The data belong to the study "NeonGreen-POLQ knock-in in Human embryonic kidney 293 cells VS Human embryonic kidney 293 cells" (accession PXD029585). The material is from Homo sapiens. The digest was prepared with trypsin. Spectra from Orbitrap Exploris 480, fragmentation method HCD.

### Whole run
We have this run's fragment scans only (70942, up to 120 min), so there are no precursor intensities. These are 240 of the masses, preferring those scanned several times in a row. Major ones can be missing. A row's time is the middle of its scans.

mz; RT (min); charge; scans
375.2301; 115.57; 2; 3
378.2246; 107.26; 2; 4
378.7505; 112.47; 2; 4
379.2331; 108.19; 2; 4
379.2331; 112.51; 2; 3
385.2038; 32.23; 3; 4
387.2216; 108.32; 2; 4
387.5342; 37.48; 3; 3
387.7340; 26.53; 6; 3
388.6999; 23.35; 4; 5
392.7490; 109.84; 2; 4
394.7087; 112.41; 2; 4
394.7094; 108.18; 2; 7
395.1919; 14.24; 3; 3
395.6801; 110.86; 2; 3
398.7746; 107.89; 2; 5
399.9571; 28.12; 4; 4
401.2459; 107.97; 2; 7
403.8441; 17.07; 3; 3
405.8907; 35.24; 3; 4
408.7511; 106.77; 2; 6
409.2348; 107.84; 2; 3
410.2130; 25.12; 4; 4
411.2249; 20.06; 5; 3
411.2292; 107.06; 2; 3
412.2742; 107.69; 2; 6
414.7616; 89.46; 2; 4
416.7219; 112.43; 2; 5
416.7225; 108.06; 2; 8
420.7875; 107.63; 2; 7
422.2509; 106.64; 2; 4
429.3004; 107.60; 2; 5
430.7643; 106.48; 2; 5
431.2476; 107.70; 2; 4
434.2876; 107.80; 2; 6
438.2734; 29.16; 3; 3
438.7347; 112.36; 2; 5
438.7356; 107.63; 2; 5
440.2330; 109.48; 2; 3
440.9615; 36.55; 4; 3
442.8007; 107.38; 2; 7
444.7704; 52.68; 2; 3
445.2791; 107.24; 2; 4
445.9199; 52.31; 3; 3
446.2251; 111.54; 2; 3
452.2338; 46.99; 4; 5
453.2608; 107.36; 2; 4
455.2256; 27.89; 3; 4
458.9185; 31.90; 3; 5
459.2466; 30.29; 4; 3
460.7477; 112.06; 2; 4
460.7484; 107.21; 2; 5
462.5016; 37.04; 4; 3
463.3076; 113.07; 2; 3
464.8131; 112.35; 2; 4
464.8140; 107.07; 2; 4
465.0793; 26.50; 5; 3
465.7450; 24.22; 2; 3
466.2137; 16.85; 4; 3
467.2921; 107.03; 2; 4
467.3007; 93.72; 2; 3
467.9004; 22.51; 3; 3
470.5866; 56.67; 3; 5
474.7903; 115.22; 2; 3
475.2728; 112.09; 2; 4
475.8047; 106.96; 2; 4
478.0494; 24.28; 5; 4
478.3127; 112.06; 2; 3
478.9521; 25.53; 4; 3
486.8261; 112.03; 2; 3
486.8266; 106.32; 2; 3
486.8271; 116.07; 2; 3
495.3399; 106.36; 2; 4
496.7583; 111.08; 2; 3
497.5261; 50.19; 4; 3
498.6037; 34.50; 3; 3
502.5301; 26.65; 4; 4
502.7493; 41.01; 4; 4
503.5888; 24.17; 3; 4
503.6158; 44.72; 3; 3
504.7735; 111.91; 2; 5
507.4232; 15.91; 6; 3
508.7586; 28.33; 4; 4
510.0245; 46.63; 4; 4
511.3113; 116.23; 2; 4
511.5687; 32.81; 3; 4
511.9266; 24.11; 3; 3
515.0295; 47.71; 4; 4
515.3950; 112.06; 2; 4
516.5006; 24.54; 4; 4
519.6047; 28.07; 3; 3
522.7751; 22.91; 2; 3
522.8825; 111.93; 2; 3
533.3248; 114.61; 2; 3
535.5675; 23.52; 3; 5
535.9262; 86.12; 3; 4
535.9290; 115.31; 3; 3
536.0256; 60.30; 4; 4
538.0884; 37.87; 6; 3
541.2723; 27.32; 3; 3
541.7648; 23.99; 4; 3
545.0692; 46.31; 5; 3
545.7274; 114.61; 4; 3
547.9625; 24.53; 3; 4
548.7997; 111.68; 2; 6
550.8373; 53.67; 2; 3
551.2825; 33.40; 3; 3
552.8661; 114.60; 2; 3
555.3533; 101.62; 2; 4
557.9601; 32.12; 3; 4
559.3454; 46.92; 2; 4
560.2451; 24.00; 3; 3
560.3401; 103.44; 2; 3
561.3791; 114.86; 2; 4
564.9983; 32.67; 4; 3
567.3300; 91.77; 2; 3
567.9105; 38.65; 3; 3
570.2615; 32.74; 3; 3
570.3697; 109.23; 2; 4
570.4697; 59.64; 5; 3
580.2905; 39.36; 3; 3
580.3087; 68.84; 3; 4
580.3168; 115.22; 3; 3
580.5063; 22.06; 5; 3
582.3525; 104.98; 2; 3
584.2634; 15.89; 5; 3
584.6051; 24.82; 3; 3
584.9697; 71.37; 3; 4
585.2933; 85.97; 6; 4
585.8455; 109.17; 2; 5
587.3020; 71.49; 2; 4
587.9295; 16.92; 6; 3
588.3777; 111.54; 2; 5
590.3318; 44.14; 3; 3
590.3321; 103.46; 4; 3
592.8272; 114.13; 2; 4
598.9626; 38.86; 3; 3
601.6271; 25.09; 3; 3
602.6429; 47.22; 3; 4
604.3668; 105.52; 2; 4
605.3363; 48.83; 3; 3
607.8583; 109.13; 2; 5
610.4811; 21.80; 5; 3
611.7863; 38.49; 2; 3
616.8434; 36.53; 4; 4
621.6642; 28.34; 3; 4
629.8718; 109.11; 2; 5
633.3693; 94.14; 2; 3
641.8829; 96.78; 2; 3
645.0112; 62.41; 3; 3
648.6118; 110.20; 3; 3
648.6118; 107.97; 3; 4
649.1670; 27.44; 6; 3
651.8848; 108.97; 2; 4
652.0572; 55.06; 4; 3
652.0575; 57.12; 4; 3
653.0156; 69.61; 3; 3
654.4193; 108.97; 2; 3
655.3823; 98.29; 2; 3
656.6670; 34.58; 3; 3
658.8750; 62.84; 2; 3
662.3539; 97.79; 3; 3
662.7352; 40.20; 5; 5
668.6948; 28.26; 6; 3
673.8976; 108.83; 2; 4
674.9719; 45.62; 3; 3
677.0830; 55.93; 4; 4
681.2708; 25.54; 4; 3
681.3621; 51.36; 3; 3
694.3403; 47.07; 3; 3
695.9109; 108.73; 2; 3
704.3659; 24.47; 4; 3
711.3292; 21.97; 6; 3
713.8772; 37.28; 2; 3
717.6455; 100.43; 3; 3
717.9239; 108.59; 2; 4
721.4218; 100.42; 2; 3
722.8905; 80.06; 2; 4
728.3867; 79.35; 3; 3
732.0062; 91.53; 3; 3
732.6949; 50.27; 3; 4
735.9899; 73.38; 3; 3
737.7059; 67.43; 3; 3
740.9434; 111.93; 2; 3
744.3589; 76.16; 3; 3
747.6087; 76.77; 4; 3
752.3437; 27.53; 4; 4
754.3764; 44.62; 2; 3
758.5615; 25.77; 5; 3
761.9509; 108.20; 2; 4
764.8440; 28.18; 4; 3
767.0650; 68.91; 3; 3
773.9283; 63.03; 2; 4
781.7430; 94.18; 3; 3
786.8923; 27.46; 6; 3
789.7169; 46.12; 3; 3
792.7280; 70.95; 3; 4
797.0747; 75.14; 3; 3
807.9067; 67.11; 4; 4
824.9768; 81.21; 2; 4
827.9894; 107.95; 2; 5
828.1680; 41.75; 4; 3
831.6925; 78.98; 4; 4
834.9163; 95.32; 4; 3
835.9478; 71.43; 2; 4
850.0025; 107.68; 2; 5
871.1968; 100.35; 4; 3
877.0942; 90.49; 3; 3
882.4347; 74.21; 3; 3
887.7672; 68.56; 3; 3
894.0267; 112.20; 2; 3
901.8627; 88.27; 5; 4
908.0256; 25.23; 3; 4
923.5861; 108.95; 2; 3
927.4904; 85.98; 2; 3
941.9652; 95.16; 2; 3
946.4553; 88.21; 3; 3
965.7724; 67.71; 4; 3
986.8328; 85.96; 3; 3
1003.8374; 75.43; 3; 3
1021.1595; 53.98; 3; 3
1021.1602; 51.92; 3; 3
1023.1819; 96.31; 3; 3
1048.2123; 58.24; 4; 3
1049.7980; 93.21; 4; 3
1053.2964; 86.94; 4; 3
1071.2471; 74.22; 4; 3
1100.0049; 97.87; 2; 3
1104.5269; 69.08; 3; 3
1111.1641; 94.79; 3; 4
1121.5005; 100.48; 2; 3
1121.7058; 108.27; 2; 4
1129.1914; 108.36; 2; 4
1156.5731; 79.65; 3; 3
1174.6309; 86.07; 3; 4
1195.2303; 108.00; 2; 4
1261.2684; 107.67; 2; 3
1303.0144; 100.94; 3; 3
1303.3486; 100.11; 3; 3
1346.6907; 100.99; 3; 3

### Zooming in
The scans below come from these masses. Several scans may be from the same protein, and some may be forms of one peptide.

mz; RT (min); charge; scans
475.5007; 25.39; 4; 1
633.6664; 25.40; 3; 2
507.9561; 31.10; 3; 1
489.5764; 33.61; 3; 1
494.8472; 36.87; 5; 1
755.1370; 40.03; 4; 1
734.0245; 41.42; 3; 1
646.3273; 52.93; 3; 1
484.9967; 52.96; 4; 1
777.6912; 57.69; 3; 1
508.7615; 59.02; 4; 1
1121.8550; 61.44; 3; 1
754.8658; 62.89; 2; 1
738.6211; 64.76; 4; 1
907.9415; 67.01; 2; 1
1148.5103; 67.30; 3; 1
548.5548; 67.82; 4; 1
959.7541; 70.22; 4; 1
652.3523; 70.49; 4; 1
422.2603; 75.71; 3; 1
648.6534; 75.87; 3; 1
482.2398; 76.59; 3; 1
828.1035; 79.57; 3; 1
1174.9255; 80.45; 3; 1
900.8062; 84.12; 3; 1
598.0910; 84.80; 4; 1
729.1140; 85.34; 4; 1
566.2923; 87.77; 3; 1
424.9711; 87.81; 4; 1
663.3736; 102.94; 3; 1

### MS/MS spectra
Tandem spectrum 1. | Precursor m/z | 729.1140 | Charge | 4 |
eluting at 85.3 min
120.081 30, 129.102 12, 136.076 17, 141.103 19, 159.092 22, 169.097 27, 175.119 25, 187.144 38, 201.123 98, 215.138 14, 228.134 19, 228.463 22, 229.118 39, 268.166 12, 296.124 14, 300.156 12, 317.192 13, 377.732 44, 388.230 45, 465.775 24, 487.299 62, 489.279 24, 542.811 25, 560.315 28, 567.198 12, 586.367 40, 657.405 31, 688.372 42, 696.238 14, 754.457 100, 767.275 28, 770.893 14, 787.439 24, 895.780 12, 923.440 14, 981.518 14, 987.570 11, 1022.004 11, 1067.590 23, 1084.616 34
Fragment matches: 175.119 -> y1+ +R | 317.192 -> y3+ +AA | 388.230 -> y4+ +A | 487.299 -> y5+ +V | 586.367 -> y6+ +V | 657.405 -> y7+ +A | 754.457 -> y8+ +P | 377.732 -> y8++ | 1067.590 -> y11+ +PSE | 895.780 -> y25+++ | 229.118 -> b2+ +DL | 300.156 -> b3+ +A | 567.198 -> b5+ +QD[Cation:Al] | 696.238 -> b6+ +E | 767.275 -> b7+ +A | 201.123 -> a2+ | 141.103 -> internal PA-CO | 169.097 -> internal PA | 268.166 -> internal GPL | 159.092 -> imm W
Peptide candidates:
- DLAQDEAVWLERGPLEPSEPAVVAAAR with an aluminium ion in place of three protons (+23.958 Da); the site is not settled (0.90)

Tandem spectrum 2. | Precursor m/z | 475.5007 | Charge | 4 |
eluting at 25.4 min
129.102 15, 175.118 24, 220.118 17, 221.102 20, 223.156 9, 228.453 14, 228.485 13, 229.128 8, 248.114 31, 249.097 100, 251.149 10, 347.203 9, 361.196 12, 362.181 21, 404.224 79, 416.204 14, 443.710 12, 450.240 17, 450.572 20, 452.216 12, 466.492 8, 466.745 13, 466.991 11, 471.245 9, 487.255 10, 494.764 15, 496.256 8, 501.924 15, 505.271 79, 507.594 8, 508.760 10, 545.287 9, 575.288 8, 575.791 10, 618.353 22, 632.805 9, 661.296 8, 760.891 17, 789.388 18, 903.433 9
Fragment matches: 175.118 -> y1+ +R | 347.203 -> y3+ +TA | 404.224 -> y4+ +G | 505.271 -> y5+ +T | 618.353 -> y6+ +L | 760.891 -> y13++ | 507.594 -> y13+++ | 545.287 -> y14+++ +I | 229.128 -> y2-NH3+ | 487.255 -> y5-H2O+ | 248.114 -> b2-H2O+ | 249.097 -> b2-NH3+ | 361.196 -> b3-H2O+ | 362.181 -> b3-NH3+ | 575.288 -> b9-H2O++ | 632.805 -> b10-NH3++ | 471.245 -> precursor-NH3++++ | 223.156 -> internal HI-CO | 251.149 -> internal HI | 789.388 -> internal PYREDK | 575.791 -> b9-H2O++ iso1
Peptide candidates:
- QHIPYREDKNLTGTAR (0.90)

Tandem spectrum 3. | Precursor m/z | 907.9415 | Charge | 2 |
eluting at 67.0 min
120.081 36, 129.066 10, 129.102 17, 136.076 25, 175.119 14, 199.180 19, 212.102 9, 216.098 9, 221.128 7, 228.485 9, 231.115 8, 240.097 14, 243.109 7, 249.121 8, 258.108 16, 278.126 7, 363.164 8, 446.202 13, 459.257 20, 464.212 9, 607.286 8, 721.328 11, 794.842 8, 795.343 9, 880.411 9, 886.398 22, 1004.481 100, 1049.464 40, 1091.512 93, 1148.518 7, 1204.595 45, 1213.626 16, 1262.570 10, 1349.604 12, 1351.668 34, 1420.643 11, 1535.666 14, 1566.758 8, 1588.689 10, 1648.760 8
Fragment matches: 175.119 -> y1+ +R | 278.126 -> y2+ +C | 721.328 -> y6+ | 1004.481 -> y9+ +PSV | 1091.512 -> y10+ +S | 1204.595 -> y11+ +L | 1351.668 -> y12+ +F | 1566.758 -> y15+ +SGA | 249.121 -> b2+ +FT | 464.212 -> b5+ +SGA | 231.115 -> b2-H2O+ | 446.202 -> b5-H2O+ | 221.128 -> a2+ | 129.066 -> internal GA | 216.098 -> internal SGA | 240.097 -> internal QE-H2O | 258.108 -> internal QE | 363.164 -> internal SGAF | 120.081 -> imm F
Peptide candidates:
- FTSGAFLSPSVSVQECR (0.99)

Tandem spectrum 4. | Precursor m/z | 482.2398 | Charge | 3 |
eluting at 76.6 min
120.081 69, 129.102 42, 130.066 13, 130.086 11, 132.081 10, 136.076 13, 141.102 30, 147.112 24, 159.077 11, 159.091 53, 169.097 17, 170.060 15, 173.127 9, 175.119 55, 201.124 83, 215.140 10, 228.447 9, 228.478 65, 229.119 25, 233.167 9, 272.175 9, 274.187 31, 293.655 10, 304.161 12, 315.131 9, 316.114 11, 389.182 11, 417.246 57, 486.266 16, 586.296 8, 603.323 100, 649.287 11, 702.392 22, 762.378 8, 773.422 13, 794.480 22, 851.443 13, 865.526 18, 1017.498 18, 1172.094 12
Fragment matches: 175.119 -> y1+ +R | 304.161 -> y2+ +E | 417.246 -> y3+ +L | 603.323 -> y4+ +W | 702.392 -> y5+ +V | 773.422 -> y6+ +A | 1017.498 -> y8+ +DE | 229.119 -> b2+ +DL | 586.296 -> y4-NH3+ | 293.655 -> y4-NH3++ | 201.124 -> a2+ | 315.131 -> internal AQD | 316.114 -> internal DEA | 159.091 -> imm W
Peptide candidates:
- DLAQDEAVWLER (0.99)

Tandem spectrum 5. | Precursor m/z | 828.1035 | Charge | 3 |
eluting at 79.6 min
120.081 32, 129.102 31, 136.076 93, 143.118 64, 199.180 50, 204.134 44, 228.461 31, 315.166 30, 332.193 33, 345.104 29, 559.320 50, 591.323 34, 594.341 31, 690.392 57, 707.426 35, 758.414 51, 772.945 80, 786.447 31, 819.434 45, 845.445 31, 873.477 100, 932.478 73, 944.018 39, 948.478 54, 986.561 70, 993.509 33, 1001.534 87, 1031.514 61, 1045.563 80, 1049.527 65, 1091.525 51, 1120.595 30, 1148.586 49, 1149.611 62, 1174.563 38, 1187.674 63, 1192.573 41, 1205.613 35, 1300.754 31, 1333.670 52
Fragment matches: 204.134 -> y2+ +GK | 332.193 -> y3+ +Q | 559.320 -> y5+ +NL | 786.447 -> y7+ +NI | 873.477 -> y8+ +S | 986.561 -> y9+ +L | 591.323 -> b5+ | 690.392 -> b6+ +V | 819.434 -> b7+ +E | 948.478 -> b8+ +E | 1049.527 -> b9+ +T | 1148.586 -> b10+ +V | 1205.613 -> b11+ +G | 1333.670 -> b12+ +Q | 129.102 -> y1-H2O+ | 315.166 -> y3-NH3+ | 1031.514 -> b9-H2O+ | 1120.595 -> a10+ | 136.076 -> imm Y
Peptide candidates:
- GRTYIVEETVGQYLSNINLQGK (0.99)

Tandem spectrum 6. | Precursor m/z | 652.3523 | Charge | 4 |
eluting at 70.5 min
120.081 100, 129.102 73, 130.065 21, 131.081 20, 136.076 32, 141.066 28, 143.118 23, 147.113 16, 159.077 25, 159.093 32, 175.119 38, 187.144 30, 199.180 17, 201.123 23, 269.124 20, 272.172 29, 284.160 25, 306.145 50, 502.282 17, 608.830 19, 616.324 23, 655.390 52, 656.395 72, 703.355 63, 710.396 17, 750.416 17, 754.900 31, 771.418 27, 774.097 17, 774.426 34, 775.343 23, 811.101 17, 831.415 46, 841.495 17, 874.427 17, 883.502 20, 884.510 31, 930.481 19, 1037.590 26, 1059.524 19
Fragment matches: 175.119 -> y1+ +R | 272.172 -> y2+ +P | 502.282 -> y4+ +MV | 616.324 -> y5+ +N | 703.355 -> y6+ +S | 831.415 -> y7+ +Q | 930.481 -> y8+ +V | 1059.524 -> y9+ +E | 750.416 -> y19+++ | 774.097 -> y20+++ +A | 159.077 -> b2+ +GT | 710.396 -> b13++ | 774.426 -> b14++ +K | 141.066 -> b2-H2O+ | 269.124 -> b3-H2O+ | 131.081 -> a2+
Peptide candidates:
- GTQASHQVLRDILKEVQSNMVPR (0.99)

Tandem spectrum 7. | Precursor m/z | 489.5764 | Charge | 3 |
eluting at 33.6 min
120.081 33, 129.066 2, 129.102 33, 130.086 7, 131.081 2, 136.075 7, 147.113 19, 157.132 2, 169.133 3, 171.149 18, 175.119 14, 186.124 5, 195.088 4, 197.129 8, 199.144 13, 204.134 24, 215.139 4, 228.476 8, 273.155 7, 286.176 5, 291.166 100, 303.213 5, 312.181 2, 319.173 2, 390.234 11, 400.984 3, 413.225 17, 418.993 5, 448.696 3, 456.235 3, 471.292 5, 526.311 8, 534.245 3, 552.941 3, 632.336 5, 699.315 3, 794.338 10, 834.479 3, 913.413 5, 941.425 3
Fragment matches: 175.119 -> y1+ +R | 312.181 -> y2+ +H | 413.225 -> y3+ +T | 526.311 -> y4+ +I | 794.338 -> b7+ | 941.425 -> b8+ +F | 913.413 -> a8+ | 120.081 -> imm F
Peptide candidates:
- SFRDSSNFITHR (0.90)

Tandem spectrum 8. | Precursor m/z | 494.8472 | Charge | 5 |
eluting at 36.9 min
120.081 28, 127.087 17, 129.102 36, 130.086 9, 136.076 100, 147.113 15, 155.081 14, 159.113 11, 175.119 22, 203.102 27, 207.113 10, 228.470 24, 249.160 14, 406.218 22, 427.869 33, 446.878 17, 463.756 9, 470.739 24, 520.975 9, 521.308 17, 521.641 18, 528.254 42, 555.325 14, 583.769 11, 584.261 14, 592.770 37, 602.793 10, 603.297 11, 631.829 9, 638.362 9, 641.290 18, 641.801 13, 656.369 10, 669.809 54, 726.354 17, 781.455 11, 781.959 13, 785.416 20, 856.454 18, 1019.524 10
Fragment matches: 175.119 -> y1+ +R | 406.218 -> y8++ | 470.739 -> y9++ +E | 528.254 -> y10++ +D | 592.770 -> y11++ +E | 427.869 -> y12+++ +P | 669.809 -> y13++ +G | 446.878 -> y13+++ | 726.354 -> y14++ +L | 555.325 -> b5+ | 656.369 -> b6+ +T | 785.416 -> b7+ +E | 856.454 -> b8+ +A | 1019.524 -> b9+ +Y | 583.769 -> y11-H2O++ | 584.261 -> y11-NH3++ | 638.362 -> b6-H2O+ | 127.087 -> internal GP-CO | 155.081 -> internal GP | 136.076 -> imm Y
Peptide candidates:
- GRIVETEAYLGPEDEAAHSRGGR (0.99)

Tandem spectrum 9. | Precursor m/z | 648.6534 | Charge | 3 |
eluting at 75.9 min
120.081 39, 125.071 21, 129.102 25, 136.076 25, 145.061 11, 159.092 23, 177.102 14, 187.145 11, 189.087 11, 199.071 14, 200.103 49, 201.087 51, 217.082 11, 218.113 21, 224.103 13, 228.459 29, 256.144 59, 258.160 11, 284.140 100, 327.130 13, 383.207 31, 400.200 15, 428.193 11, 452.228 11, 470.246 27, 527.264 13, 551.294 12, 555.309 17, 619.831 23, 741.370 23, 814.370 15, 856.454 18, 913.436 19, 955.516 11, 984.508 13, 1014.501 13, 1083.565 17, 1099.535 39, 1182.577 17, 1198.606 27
Fragment matches: 218.113 -> y2+ +QA | 145.061 -> b2+ +GS | 428.193 -> b4+ +PW | 527.264 -> b5+ +V | 1083.565 -> b10+ | 200.103 -> y2-H2O+ | 201.087 -> y2-NH3+ | 224.103 -> b3-H2O+ | 400.200 -> a4+ | 159.092 -> imm W
Peptide candidates:
- GSPWVSVVDRVAEQDTQA (0.90)

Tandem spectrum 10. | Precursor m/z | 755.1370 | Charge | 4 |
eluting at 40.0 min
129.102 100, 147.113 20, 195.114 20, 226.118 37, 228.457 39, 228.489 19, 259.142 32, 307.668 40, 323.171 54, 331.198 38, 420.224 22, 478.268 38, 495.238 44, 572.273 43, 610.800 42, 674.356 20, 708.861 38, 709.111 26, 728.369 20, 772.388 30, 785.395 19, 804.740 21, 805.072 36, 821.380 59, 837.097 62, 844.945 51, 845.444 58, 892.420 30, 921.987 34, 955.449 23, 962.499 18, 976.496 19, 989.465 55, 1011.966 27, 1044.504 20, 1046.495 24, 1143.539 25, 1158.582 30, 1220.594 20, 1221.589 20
Fragment matches: 147.113 -> y1+ +K | 331.198 -> y3+ +PS | 478.268 -> y4+ +F | 821.380 -> y9+ | 892.420 -> y10+ +A | 989.465 -> y11+ +P | 495.238 -> y11++ | 1046.495 -> y12+ +G | 1143.539 -> y13+ +P | 572.273 -> y13++ | 772.388 -> y23+++ | 804.740 -> y24+++ +P | 837.097 -> y25+++ +P | 129.102 -> y1-H2O+ | 226.118 -> internal GPA | 323.171 -> internal PPQ | 420.224 -> internal PPQP | 805.072 -> y24+++ iso1
Peptide candidates:
- VSPPQPPPPQPPRKDQQPGPAGGGGDFPSK (0.90)

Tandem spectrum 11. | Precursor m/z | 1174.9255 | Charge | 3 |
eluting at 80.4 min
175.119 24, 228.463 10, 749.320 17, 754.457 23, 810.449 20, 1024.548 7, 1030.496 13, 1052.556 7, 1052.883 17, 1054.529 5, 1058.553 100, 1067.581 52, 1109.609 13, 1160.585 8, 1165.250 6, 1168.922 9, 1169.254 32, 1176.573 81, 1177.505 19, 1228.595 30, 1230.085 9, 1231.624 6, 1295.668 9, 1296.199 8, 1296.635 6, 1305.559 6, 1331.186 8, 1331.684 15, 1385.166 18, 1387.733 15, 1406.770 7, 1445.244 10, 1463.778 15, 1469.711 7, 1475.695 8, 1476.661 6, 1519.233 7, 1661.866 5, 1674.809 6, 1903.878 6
Relative to scan 1, the neutral mass is about 609.33 Da heavier. Recurring here: scan 1's y1+, y8+ and y11+. Shifted by that mass: that scan's b6+ to 1305.559 (b11+ here).
Fragment matches: 175.119 -> y1+ +R | 754.457 -> y8+ | 1067.581 -> y11+ +PSE | 1406.770 -> y14+ +PLE | 1463.778 -> y15+ +G | 810.449 -> y16++ +R | 1024.548 -> y19++ +WLE | 1109.609 -> y21++ +AV | 1231.624 -> y23++ +DE | 1295.668 -> y24++ +Q | 1331.186 -> y25++ +A | 1387.733 -> y26++ +L | 1445.244 -> y27++ +D | 1058.553 -> y29+++ +QR | 749.320 -> b6+ | 1305.559 -> b11+ | 1475.695 -> b13+ +AV | 1903.878 -> b16+ +WLE | 1030.496 -> b17++ +R | 1228.595 -> b21++ | 1385.166 -> b24++ +PSE | 1674.809 -> b31++ | 1168.922 -> precursor-H2O+++ | 1169.254 -> precursor-NH3+++ | 1331.684 -> y25++ iso1
Peptide candidates:
- SFDQRDLAQDEAVWLERGPLEPSEPAVVAAAR (0.90)

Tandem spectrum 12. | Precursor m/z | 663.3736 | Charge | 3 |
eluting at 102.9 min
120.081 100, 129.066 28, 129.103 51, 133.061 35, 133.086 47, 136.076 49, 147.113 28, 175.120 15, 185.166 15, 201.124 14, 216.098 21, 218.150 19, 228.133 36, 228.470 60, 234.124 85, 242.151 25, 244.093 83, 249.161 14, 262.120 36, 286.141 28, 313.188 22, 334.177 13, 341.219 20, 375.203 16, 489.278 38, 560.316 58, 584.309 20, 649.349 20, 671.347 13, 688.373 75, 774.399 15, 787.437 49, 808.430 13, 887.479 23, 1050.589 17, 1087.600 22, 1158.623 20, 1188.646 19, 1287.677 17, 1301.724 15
Fragment matches: 147.113 -> y1+ +K | 218.150 -> y2+ +A | 774.399 -> y7+ | 887.479 -> y8+ +I | 1087.600 -> y10+ +SL | 1188.646 -> y11+ +T | 1301.724 -> y12+ +L | 262.120 -> b2+ +NF | 375.203 -> b3+ +I | 129.103 -> y1-H2O+ | 201.124 -> y2-NH3+ | 234.124 -> a2+ | 313.188 -> internal IQA | 120.081 -> imm F
Peptide candidates:
- NFIQAILTSLIEKSPDAK (0.99)

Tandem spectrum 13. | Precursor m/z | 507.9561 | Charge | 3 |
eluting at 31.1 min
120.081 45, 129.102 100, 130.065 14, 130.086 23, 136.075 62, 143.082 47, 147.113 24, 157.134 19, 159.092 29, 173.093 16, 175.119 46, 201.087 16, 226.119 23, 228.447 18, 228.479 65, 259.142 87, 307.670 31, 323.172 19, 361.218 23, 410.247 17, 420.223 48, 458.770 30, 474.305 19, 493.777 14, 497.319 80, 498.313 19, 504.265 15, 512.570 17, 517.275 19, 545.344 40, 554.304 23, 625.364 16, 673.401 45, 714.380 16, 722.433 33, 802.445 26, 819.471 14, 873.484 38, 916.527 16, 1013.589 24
Fragment matches: 147.113 -> y1+ +K | 497.319 -> y4+ +PPR | 722.433 -> y6+ +PQ | 819.471 -> y7+ +P | 410.247 -> y7++ | 916.527 -> y8+ +P | 458.770 -> y8++ | 1013.589 -> y9+ +P | 129.102 -> y1-H2O+ | 130.086 -> y1-NH3+ | 802.445 -> y7-NH3+ | 323.172 -> internal PPQ | 420.223 -> internal PPQP | 517.275 -> internal PPQPP
Peptide candidates:
- VSPPQPPPPQPPRK (0.90)
Probable second peptide in the scan: AAAEQAISVR [z=2] - 143.082 -> b2+ | 175.119 -> y1+ | 361.218 -> y3+ | 474.305 -> y4+ | 545.344 -> y5+ | 673.401 -> y6+ | 873.484 -> y8+

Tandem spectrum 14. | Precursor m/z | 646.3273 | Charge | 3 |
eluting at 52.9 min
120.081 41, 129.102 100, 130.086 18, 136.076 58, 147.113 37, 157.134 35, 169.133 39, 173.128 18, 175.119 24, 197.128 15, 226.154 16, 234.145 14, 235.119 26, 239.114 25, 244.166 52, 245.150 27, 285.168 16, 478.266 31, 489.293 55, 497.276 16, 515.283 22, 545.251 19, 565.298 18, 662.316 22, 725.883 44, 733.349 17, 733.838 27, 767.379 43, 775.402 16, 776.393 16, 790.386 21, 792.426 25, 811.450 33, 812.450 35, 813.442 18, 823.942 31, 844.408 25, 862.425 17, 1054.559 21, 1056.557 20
Fragment matches: 147.113 -> y1+ +K | 234.145 -> y2+ +S | 478.266 -> y4+ +PF | 565.298 -> y5+ +S | 792.426 -> y7+ +NL | 862.425 -> b9+ | 129.102 -> y1-H2O+ | 130.086 -> y1-NH3+ | 775.402 -> y7-NH3+ | 844.408 -> b9-H2O+ | 157.134 -> a2+ | 120.081 -> imm F
Peptide candidates:
- ALGSHHTASPWNLSPFSK (0.90)

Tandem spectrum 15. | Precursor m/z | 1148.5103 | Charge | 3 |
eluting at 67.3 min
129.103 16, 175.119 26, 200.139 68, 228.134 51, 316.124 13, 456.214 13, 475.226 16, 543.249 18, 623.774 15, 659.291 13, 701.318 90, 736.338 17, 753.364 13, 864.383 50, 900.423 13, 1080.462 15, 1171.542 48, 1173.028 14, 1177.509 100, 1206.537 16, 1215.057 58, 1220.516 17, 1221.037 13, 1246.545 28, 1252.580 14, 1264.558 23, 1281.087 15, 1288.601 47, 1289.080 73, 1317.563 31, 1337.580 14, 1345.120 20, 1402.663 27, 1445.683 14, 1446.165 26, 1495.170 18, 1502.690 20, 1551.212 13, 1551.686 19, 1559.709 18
Fragment matches: 175.119 -> y1+ +R | 475.226 -> y4+ +NGE | 701.318 -> y6+ +PE | 864.383 -> y7+ +Y | 1080.462 -> y9+ +SE | 1177.509 -> y10+ +P | 1220.516 -> y21++ | 1337.580 -> y23++ +FS | 1551.686 -> y27++ | 228.134 -> b2+ +NL | 456.214 -> b4+ +NN | 543.249 -> b5+ +S | 1246.545 -> y11-H3PO4+ | 623.774 -> y11-H3PO4++ | 1317.563 -> y12-H3PO4+ | 659.291 -> y12-H3PO4++ | 1171.542 -> y21-H3PO4++ | 1215.057 -> y22-H3PO4++ | 1288.601 -> y23-H3PO4++ | 1345.120 -> y24-H3PO4++ | 1445.683 -> y26-H3PO4++ | 1502.690 -> y27-H3PO4++ | 1559.709 -> y28-H3PO4++ | 753.364 -> b7-NH3+ | 900.423 -> b8-NH3+ | 200.139 -> a2+ | 316.124 -> internal NNS
Peptide candidates:
- NLNNSNLFSPVNRDSENLAS[Phospho]PSEYPENGER (0.98)

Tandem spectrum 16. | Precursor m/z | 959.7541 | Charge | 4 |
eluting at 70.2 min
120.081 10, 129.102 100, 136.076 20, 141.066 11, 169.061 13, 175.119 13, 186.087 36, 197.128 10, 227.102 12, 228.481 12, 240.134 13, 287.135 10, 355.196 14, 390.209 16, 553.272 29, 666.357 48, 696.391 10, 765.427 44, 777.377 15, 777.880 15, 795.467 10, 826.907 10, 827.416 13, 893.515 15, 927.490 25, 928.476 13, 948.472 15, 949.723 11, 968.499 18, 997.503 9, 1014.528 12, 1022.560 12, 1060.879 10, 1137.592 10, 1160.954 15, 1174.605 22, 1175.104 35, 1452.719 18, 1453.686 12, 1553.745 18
Fragment matches: 175.119 -> y1+ +R | 927.490 -> y8+ | 1014.528 -> y9+ +S | 997.503 -> y9-NH3+
Peptide candidates:
- TAPLPPASQTTPLQMALNGKPAPPPQSQSPEVEQLGR selected as M+2 (0.55)

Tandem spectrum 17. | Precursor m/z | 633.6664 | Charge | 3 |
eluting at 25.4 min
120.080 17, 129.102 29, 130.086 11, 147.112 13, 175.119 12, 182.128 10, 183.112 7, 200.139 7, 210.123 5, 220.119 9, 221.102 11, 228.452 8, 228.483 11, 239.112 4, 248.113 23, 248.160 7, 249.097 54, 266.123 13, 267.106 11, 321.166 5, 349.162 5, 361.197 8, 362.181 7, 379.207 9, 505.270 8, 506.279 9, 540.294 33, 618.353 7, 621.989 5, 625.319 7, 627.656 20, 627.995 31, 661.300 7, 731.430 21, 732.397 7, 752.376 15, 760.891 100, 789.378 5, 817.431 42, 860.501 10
The same neutral mass as scan 2, in a different charge state and at about the same time. Recurring here: that scan's y1+, y5+, y6+ and y13++.
Fragment matches: 175.119 -> y1+ +R | 505.270 -> y5+ | 618.353 -> y6+ +L | 732.397 -> y7+ +N | 760.891 -> y13++ | 817.431 -> y14++ +I | 266.123 -> b2+ +QH | 379.207 -> b3+ +I | 752.376 -> y13-NH3++ | 248.113 -> b2-H2O+ | 249.097 -> b2-NH3+ | 361.197 -> b3-H2O+ | 362.181 -> b3-NH3+ | 627.656 -> precursor-H2O+++ | 627.995 -> precursor-H2O+++ iso1
Peptide candidates:
- QHIPYREDKNLTGTAR (0.90)

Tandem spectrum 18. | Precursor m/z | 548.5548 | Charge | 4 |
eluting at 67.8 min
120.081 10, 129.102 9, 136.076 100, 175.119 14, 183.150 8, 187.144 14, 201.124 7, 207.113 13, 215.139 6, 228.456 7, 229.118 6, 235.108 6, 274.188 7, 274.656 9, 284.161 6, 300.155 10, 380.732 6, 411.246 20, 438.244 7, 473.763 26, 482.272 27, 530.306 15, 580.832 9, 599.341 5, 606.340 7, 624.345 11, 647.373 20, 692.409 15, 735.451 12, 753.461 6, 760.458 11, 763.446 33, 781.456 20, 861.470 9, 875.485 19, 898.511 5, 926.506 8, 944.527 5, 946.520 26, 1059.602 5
Fragment matches: 175.119 -> y1+ +R | 274.188 -> y2+ +V | 411.246 -> y3+ +H | 274.656 -> y4++ +H | 647.373 -> y5+ +V | 760.458 -> y6+ +L | 380.732 -> y6++ | 875.485 -> y7+ +D | 438.244 -> y7++ | 946.520 -> y8+ +A | 473.763 -> y8++ | 1059.602 -> y9+ +L | 530.306 -> y9++ | 580.832 -> y10++ +T | 624.345 -> y11++ +S | 781.456 -> b7+ | 944.527 -> b8+ +Y | 482.272 -> b4-H2O+ | 692.409 -> b6-H2O+ | 763.446 -> b7-H2O+ | 926.506 -> b8-H2O+ | 753.461 -> a7+ | 187.144 -> internal TL-CO | 201.124 -> internal DL-CO | 207.113 -> internal AY-CO | 215.139 -> internal TL | 229.118 -> internal DL | 235.108 -> internal AY | 300.155 -> internal LAD | 136.076 -> imm Y
Peptide candidates:
- ETLRPLAYSTLADLVHHVR (0.99)

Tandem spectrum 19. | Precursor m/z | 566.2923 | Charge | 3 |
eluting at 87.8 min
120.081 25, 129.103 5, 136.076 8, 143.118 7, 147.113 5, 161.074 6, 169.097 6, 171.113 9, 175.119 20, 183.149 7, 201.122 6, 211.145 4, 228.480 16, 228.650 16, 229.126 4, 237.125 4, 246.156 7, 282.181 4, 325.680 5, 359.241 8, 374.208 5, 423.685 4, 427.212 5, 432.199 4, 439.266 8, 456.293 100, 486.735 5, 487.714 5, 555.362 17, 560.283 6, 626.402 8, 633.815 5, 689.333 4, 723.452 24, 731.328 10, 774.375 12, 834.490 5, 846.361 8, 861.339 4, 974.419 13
Fragment matches: 175.119 -> y1+ +R | 246.156 -> y2+ +A | 359.241 -> y3+ +L | 456.293 -> y4+ +P | 228.650 -> y4++ | 555.362 -> y5+ +V | 626.402 -> y6+ +A | 723.452 -> y7+ +P | 171.113 -> b2+ +LG | 731.328 -> b6+ | 846.361 -> b7+ +D | 974.419 -> b8+ +Q | 439.266 -> y4-NH3+ | 834.490 -> y8-NH3+ | 143.118 -> a2+ | 169.097 -> internal PA | 183.149 -> internal PL-CO | 211.145 -> internal PL | 282.181 -> internal PLA | 120.081 -> imm F
Peptide candidates:
- LGLEFFDQPAVPLAR + an aluminium ion in place of three protons (+23.958 Da) (site open) (0.90)

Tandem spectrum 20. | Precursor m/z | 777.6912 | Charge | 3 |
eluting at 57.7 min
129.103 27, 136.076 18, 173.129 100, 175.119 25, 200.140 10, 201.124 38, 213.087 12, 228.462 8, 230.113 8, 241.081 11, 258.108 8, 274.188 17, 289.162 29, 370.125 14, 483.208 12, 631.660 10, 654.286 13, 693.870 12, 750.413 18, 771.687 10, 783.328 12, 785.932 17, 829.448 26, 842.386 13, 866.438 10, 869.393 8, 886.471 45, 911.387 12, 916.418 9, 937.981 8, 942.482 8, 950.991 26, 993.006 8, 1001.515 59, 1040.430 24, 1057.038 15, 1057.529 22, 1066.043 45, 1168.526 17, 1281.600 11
Fragment matches: 175.119 -> y1+ +R | 289.162 -> y2+ +N | 654.286 -> y5+ +SYD | 783.328 -> y6+ +E | 911.387 -> y7+ +Q | 1040.430 -> y8+ +E | 1168.526 -> y9+ +K | 1281.600 -> y10+ +L | 916.418 -> y14++ | 258.108 -> b2+ +QE | 842.386 -> y13-NH3++ | 241.081 -> b2-NH3+ | 370.125 -> b3-NH3+ | 483.208 -> b4-NH3+ | 230.113 -> a2+ | 771.687 -> precursor-H2O+++ | 136.076 -> imm Y
Peptide candidates:
- QEELMQQYLKEQESYDNR (0.99)

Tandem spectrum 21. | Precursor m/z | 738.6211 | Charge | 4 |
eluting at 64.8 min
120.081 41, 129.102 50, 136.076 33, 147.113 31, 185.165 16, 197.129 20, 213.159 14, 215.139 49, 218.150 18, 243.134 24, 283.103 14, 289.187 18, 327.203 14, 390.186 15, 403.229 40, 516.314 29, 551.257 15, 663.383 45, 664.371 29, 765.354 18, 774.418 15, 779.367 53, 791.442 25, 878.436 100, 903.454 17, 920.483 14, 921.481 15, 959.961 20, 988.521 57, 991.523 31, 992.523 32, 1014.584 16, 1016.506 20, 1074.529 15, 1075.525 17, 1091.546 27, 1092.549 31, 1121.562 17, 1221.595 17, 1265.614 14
Fragment matches: 147.113 -> y1+ +K | 959.961 -> y17++ | 1016.506 -> y18++ +I | 243.134 -> b2+ +EI | 129.102 -> y1-H2O+ | 215.139 -> a2+ | 136.076 -> imm Y
Peptide candidates:
- EIENGVYLINGQVKDEDCDLLEGQKK selected as M+2 (0.60)

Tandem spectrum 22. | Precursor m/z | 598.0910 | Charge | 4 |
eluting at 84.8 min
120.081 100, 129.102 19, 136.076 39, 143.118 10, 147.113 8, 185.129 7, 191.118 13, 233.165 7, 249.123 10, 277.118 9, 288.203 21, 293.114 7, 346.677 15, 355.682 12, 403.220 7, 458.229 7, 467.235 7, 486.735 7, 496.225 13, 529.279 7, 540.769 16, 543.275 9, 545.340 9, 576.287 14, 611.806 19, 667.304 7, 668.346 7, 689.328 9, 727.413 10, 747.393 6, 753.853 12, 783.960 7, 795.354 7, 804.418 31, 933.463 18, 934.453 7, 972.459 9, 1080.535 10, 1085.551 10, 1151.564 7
Fragment matches: 288.203 -> y2+ +LR | 727.413 -> y12++ | 783.960 -> y13++ +L | 496.225 -> b4+ | 355.682 -> b6++ +LT | 346.677 -> b6-H2O++ | 403.220 -> b7-H2O++
Peptide candidates:
- RDSHLTLLNQLLQGLRQDLR (0.90)

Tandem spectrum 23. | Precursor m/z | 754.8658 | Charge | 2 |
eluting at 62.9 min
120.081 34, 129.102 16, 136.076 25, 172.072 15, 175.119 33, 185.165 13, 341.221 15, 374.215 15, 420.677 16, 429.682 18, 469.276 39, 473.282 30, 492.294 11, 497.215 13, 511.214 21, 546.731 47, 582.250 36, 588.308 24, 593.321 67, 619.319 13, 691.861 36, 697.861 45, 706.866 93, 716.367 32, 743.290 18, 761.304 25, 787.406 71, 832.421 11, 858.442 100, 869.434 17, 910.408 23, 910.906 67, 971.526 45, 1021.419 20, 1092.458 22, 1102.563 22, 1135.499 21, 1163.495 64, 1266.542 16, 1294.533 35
Fragment matches: 469.276 -> y5+ | 832.421 -> y8+ +YEA | 172.072 -> b2+ +NG | 129.102 -> y1-H2O+ | 120.081 -> imm F | 136.076 -> imm Y
Peptide candidates:
- NGLNFMYEAPPGAK (0.60)
Probable second peptide in the scan: ADRDESSPYAAMLAAQDVAQR [z=3] - 175.119 -> y1+ | 374.215 -> y3+ | 473.282 -> y4+ | 588.308 -> y5+ | 716.367 -> y6+ | 761.304 -> b7+ | 787.406 -> y7+ | 858.442 -> y8+ | 971.526 -> y9+ | 1021.419 -> b9+ | 1092.458 -> b10+ | 1102.563 -> y10+ | 1163.495 -> b11+ | 1294.533 -> b12+

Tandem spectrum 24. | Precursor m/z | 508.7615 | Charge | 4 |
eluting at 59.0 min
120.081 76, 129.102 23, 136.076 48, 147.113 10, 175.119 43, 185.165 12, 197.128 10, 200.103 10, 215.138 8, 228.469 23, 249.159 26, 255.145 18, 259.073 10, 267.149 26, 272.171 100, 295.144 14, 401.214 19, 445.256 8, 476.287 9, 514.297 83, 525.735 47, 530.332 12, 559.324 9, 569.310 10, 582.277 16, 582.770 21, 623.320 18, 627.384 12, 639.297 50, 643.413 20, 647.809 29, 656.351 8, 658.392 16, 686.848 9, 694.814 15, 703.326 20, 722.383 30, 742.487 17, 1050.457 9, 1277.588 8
Fragment matches: 175.119 -> y1+ +R | 272.171 -> y2+ +P | 401.214 -> y3+ +E | 514.297 -> y4+ +L | 627.384 -> y5+ +L | 1050.457 -> b8+ | 525.735 -> b8++ | 582.277 -> b9++ +L | 1277.588 -> b10+ +N | 639.297 -> b10++ | 703.326 -> b11++ +Q | 255.145 -> y2-NH3+ | 694.814 -> b11-NH3++ | 249.159 -> a2+ | 136.076 -> imm Y
Peptide candidates:
- LYSDRHYDLNQLLEPR (0.99)

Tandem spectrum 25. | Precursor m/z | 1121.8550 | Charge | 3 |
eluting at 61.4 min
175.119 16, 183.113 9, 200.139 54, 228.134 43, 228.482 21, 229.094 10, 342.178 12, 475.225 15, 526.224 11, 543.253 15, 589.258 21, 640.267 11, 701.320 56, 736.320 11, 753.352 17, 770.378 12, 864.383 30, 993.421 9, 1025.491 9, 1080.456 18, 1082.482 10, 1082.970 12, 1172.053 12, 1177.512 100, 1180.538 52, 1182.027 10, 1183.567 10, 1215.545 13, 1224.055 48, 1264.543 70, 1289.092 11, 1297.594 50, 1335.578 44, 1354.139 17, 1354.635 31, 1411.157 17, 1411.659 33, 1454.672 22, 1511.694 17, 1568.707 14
Against scan 15, the neutral mass is about 79.97 Da lighter. Shared peaks include that scan's b2+, b5+, y1+, y4+, y6+, y7+, y9+ and y10+. Moved by the same mass, divided by the ion's charge: scan 15's y21++ to 1180.538, y23++ to 1297.594, y27++ to 1511.694.
Fragment matches: 175.119 -> y1+ +R | 475.225 -> y4+ +NGE | 701.320 -> y6+ +PE | 864.383 -> y7+ +Y | 993.421 -> y8+ +E | 1080.456 -> y9+ +S | 1177.512 -> y10+ +P | 589.258 -> y10++ | 1264.543 -> y11+ +S | 1335.578 -> y12+ +A | 1082.482 -> y19++ | 1180.538 -> y21++ +PV | 1224.055 -> y22++ +S | 1297.594 -> y23++ +F | 1354.139 -> y24++ +L | 1411.157 -> y25++ +N | 1454.672 -> y26++ +S | 1511.694 -> y27++ +N | 1568.707 -> y28++ +N | 228.134 -> b2+ +NL | 342.178 -> b3+ +N | 543.253 -> b5+ +NS | 770.378 -> b7+ +NL | 1215.545 -> y22-NH3++ | 526.224 -> b5-NH3+ | 640.267 -> b6-NH3+ | 753.352 -> b7-NH3+ | 1183.567 -> b11-NH3+ | 200.139 -> a2+ | 229.094 -> internal NN | 1354.635 -> y24++ iso1 | 1411.659 -> y25++ iso1
Peptide candidates:
- NLNNSNLFSPVNRDSENLASPSEYPENGER (0.99)

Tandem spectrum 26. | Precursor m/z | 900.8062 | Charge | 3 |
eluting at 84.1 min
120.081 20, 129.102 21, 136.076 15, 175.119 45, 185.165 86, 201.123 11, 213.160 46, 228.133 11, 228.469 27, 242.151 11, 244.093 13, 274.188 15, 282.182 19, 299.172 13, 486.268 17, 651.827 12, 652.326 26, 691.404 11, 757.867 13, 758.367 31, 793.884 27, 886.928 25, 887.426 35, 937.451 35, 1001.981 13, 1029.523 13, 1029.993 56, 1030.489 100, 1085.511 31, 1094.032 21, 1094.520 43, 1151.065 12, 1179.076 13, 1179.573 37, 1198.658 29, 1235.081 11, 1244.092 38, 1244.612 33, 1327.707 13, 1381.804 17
Fragment matches: 175.119 -> y1+ +R | 1198.658 -> y9+ | 1327.707 -> y10+ +E | 1244.612 -> y21++ | 213.160 -> b2+ +IV | 1094.032 -> b19++ | 1085.511 -> b19-NH3++ | 185.165 -> a2+ | 120.081 -> imm F | 136.076 -> imm Y
Peptide candidates:
- IVNSSMELAQTAKEPYNYFLLLR (0.60)

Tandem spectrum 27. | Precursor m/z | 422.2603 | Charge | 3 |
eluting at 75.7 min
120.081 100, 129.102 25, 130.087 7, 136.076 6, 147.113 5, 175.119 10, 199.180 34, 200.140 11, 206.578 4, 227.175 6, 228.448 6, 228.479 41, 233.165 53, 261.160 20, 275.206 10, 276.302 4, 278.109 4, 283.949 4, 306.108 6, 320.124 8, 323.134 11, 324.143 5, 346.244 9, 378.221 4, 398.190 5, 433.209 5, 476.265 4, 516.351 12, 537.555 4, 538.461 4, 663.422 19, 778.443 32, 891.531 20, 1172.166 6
Fragment matches: 147.113 -> y1+ +K | 275.206 -> y2+ +K | 346.244 -> y3+ +A | 516.351 -> y5+ +GL | 663.422 -> y6+ +F | 778.443 -> y7+ +D | 891.531 -> y8+ +I | 261.160 -> b2+ +LF | 129.102 -> y1-H2O+ | 130.087 -> y1-NH3+ | 233.165 -> a2+ | 199.180 -> internal LI-CO | 200.140 -> internal AK | 227.175 -> internal LI | 320.124 -> internal DFG | 433.209 -> internal IDFG | 120.081 -> imm F
Peptide candidates:
- LFLIDFGLAKK (0.99)

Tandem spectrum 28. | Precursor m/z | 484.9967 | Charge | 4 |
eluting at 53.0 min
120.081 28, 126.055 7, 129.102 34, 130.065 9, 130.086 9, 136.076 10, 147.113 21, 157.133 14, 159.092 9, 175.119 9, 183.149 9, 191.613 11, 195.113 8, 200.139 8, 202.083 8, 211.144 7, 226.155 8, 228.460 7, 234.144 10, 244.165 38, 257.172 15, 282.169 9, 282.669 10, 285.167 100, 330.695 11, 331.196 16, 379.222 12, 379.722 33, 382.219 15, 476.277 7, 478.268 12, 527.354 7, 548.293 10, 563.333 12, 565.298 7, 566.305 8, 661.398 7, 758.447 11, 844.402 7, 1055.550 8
The same neutral mass as scan 14, at another charge and at about the same time. The peaks in common include scan 14's y1+, y2+, y4+ and y5+.
Fragment matches: 147.113 -> y1+ +K | 234.144 -> y2+ +S | 478.268 -> y4+ +PF | 565.298 -> y5+ +S | 129.102 -> y1-H2O+ | 130.086 -> y1-NH3+ | 330.695 -> y6-H2O++ | 844.402 -> b9-H2O+ | 157.133 -> a2+ | 120.081 -> imm F | 159.092 -> imm W
Peptide candidates:
- ALGSHHTASPWNLSPFSK (0.60)
Probable second peptide in the scan: RGAPPSSNIEDFHGLLPK [z=4] - 244.165 -> y2+ | 285.167 -> b3+ | 382.219 -> b4+ | 527.354 -> y5+ | 566.305 -> b6+ | 1055.550 -> y9+

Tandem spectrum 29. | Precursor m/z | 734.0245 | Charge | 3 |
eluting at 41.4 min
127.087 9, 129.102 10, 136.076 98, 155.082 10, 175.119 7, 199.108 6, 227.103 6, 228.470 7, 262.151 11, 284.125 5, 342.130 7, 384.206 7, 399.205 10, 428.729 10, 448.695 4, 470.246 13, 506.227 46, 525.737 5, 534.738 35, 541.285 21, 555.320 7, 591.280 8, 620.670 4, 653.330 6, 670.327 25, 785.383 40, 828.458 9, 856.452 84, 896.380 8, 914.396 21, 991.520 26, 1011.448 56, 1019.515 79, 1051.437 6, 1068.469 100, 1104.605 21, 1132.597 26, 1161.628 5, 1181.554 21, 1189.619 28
Relative to scan 8, the neutral mass is about 270.15 Da lighter. The peaks in common include scan 8's b5+, b8+, b9+ and y1+. Moved by the same mass, divided by the ion's charge: scan 8's y13++ to 534.738 (y10++ here), y14++ to 591.280 (y11++ here).
Fragment matches: 175.119 -> y1+ +R | 262.151 -> y2+ +S | 399.205 -> y3+ +H | 470.246 -> y4+ +A | 541.285 -> y5+ +A | 670.327 -> y6+ +E | 914.396 -> y8+ +ED | 1011.448 -> y9+ +P | 506.227 -> y9++ | 1068.469 -> y10+ +G | 534.738 -> y10++ | 1181.554 -> y11+ +L | 591.280 -> y11++ | 555.320 -> b5+ | 856.452 -> b8+ +TEA | 428.729 -> b8++ | 1019.515 -> b9+ +Y | 1132.597 -> b10+ +L | 1189.619 -> b11+ +G | 896.380 -> y8-H2O+ | 448.695 -> y8-H2O++ | 1051.437 -> y10-NH3+ | 525.737 -> y10-H2O++ | 384.206 -> b7-H2O++ | 828.458 -> a8+ | 991.520 -> a9+ | 1104.605 -> a10+ | 1161.628 -> a11+ | 127.087 -> internal GP-CO | 155.082 -> internal GP | 199.108 -> internal PE-CO | 227.103 -> internal PE | 284.125 -> internal GPE | 342.130 -> internal PED | 136.076 -> imm Y
Peptide candidates:
- GRIVETEAYLGPEDEAAHSR (0.99)

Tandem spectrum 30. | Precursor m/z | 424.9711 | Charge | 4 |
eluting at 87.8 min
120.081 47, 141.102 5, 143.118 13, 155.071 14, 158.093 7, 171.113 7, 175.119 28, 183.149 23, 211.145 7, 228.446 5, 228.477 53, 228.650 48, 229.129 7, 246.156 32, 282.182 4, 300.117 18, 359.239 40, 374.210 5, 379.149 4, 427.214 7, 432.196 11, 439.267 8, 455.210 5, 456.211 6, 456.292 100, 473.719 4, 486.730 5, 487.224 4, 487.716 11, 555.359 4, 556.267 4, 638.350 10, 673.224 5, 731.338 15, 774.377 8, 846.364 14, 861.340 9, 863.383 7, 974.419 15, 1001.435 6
Same neutral mass as scan 19, in a different charge state and at about the same time. Shared peaks include scan 19's b7+, b8+, y1+, y2+, y3+, y4+, y4++ and y5+.
Fragment matches: 175.119 -> y1+ +R | 246.156 -> y2+ +A | 359.239 -> y3+ +L | 456.292 -> y4+ +P | 228.650 -> y4++ | 555.359 -> y5+ +V | 171.113 -> b2+ +LG | 731.338 -> b6+ | 846.364 -> b7+ +D | 974.419 -> b8+ +Q | 158.093 -> y1-NH3+ | 229.129 -> y2-NH3+ | 439.267 -> y4-NH3+ | 143.118 -> a2+ | 183.149 -> internal PL-CO | 211.145 -> internal PL | 282.182 -> internal PLA | 120.081 -> imm F
Peptide candidates:
- LGLEFFDQPAVPLAR, carrying an aluminium ion in place of three protons (+23.958 Da) at an undetermined site (0.90)

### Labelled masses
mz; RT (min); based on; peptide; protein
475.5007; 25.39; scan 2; QHIPYREDKNLTGTAR; CSNK1A1
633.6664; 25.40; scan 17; QHIPYREDKNLTGTAR; CSNK1A1
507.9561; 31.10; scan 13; VSPPQPPPPQPPRK; SF1
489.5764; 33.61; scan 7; SFRDSSNFITHR; ZSCAN29
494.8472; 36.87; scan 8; GRIVETEAYLGPEDEAAHSRGGR; MPG
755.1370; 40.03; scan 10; VSPPQPPPPQPPRKDQQPGPAGGGGDFPSK; SF1
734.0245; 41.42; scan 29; GRIVETEAYLGPEDEAAHSR; MPG
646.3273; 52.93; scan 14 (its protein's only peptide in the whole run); ALGSHHTASPWNLSPFSK; GATA3 (rests on one peptide)
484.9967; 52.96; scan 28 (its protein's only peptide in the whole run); ALGSHHTASPWNLSPFSK (uncertain); GATA3, if the peptide is right (rests on one peptide)
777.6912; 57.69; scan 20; QEELMQQYLKEQESYDNR; CIR1
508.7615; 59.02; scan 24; LYSDRHYDLNQLLEPR; NUP98
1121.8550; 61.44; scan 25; NLNNSNLFSPVNRDSENLASPSEYPENGER; NUP98
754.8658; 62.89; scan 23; NGLNFMYEAPPGAK (uncertain); CIR1, if the peptide is right
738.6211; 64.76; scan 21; EIENGVYLINGQVKDEDCDLLEGQKK selected as M+2 (uncertain); ODR4, if the peptide is right
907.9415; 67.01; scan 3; FTSGAFLSPSVSVQECR; NUP98
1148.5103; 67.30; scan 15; NLNNSNLFSPVNRDSENLAS[Phospho]PSEYPENGER; NUP98
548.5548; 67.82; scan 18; ETLRPLAYSTLADLVHHVR; TRRAP
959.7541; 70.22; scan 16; TAPLPPASQTTPLQMALNGKPAPPPQSQSPEVEQLGR selected as M+2 (uncertain); NUP98, if the peptide is right
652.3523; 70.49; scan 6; GTQASHQVLRDILKEVQSNMVPR; TRRAP
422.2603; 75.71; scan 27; LFLIDFGLAKK; CSNK1A1 (or a close relative)
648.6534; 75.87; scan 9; GSPWVSVVDRVAEQDTQA; MPG
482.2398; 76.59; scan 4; DLAQDEAVWLER; MPG
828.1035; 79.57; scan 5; GRTYIVEETVGQYLSNINLQGK; ODR4
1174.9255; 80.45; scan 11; SFDQRDLAQDEAVWLERGPLEPSEPAVVAAAR; MPG
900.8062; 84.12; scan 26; IVNSSMELAQTAKEPYNYFLLLR (uncertain); TRRAP, if the peptide is right
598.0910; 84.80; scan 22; RDSHLTLLNQLLQGLRQDLR; MRPL17
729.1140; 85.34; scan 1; DLAQDEAVWLERGPLEPSEPAVVAAAR with an aluminium ion in place of three protons (+23.958 Da) (unlocalised); MPG
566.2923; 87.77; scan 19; LGLEFFDQPAVPLAR plus an aluminium ion in place of three protons (+23.958 Da), site not determined; MPG
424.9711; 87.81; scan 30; LGLEFFDQPAVPLAR, carrying an aluminium ion in place of three protons (+23.958 Da) at an undetermined site; MPG
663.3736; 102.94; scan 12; NFIQAILTSLIEKSPDAK; TRRAP

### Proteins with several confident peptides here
- Scans 1, 4, 8, 9, 11, 19, 29 and 30: 7 peptides of DNA-3-methyladenine glycosylase (MPG, P29372). These scans cover residues 86-100, 119-141, 230-261 and 281-298 of its 298 residues.
- Scans 2, 17 and 27: 2 peptides of Casein kinase I isoform alpha (CSNK1A1, P48729). These scans cover residues 153-163 and 171-186 of its 337 residues. 1 of the peptides could also come from a close relative.
- Scans 3, 15, 24 and 25: 3 peptides of Nuclear pore complex protein Nup98-Nup96 (NUP98, P52948). These scans cover residues 604-633, 1053-1069 and 1498-1513 of its 1817 residues. Scan 16 may belong here too.
- Scans 6, 12 and 18: 3 peptides of Transformation/transcription domain-associated protein (TRRAP, Q9Y4A5). These scans cover residues 369-387, 2345-2362 and 3626-3648 of its 3859 residues. Scan 26 may belong here too.
- Scans 10 and 13: 2 peptides of Isoform 5 of Splicing factor 1 (SF1, Q15637-5). These scans cover residues 111-140 of its 673 residues.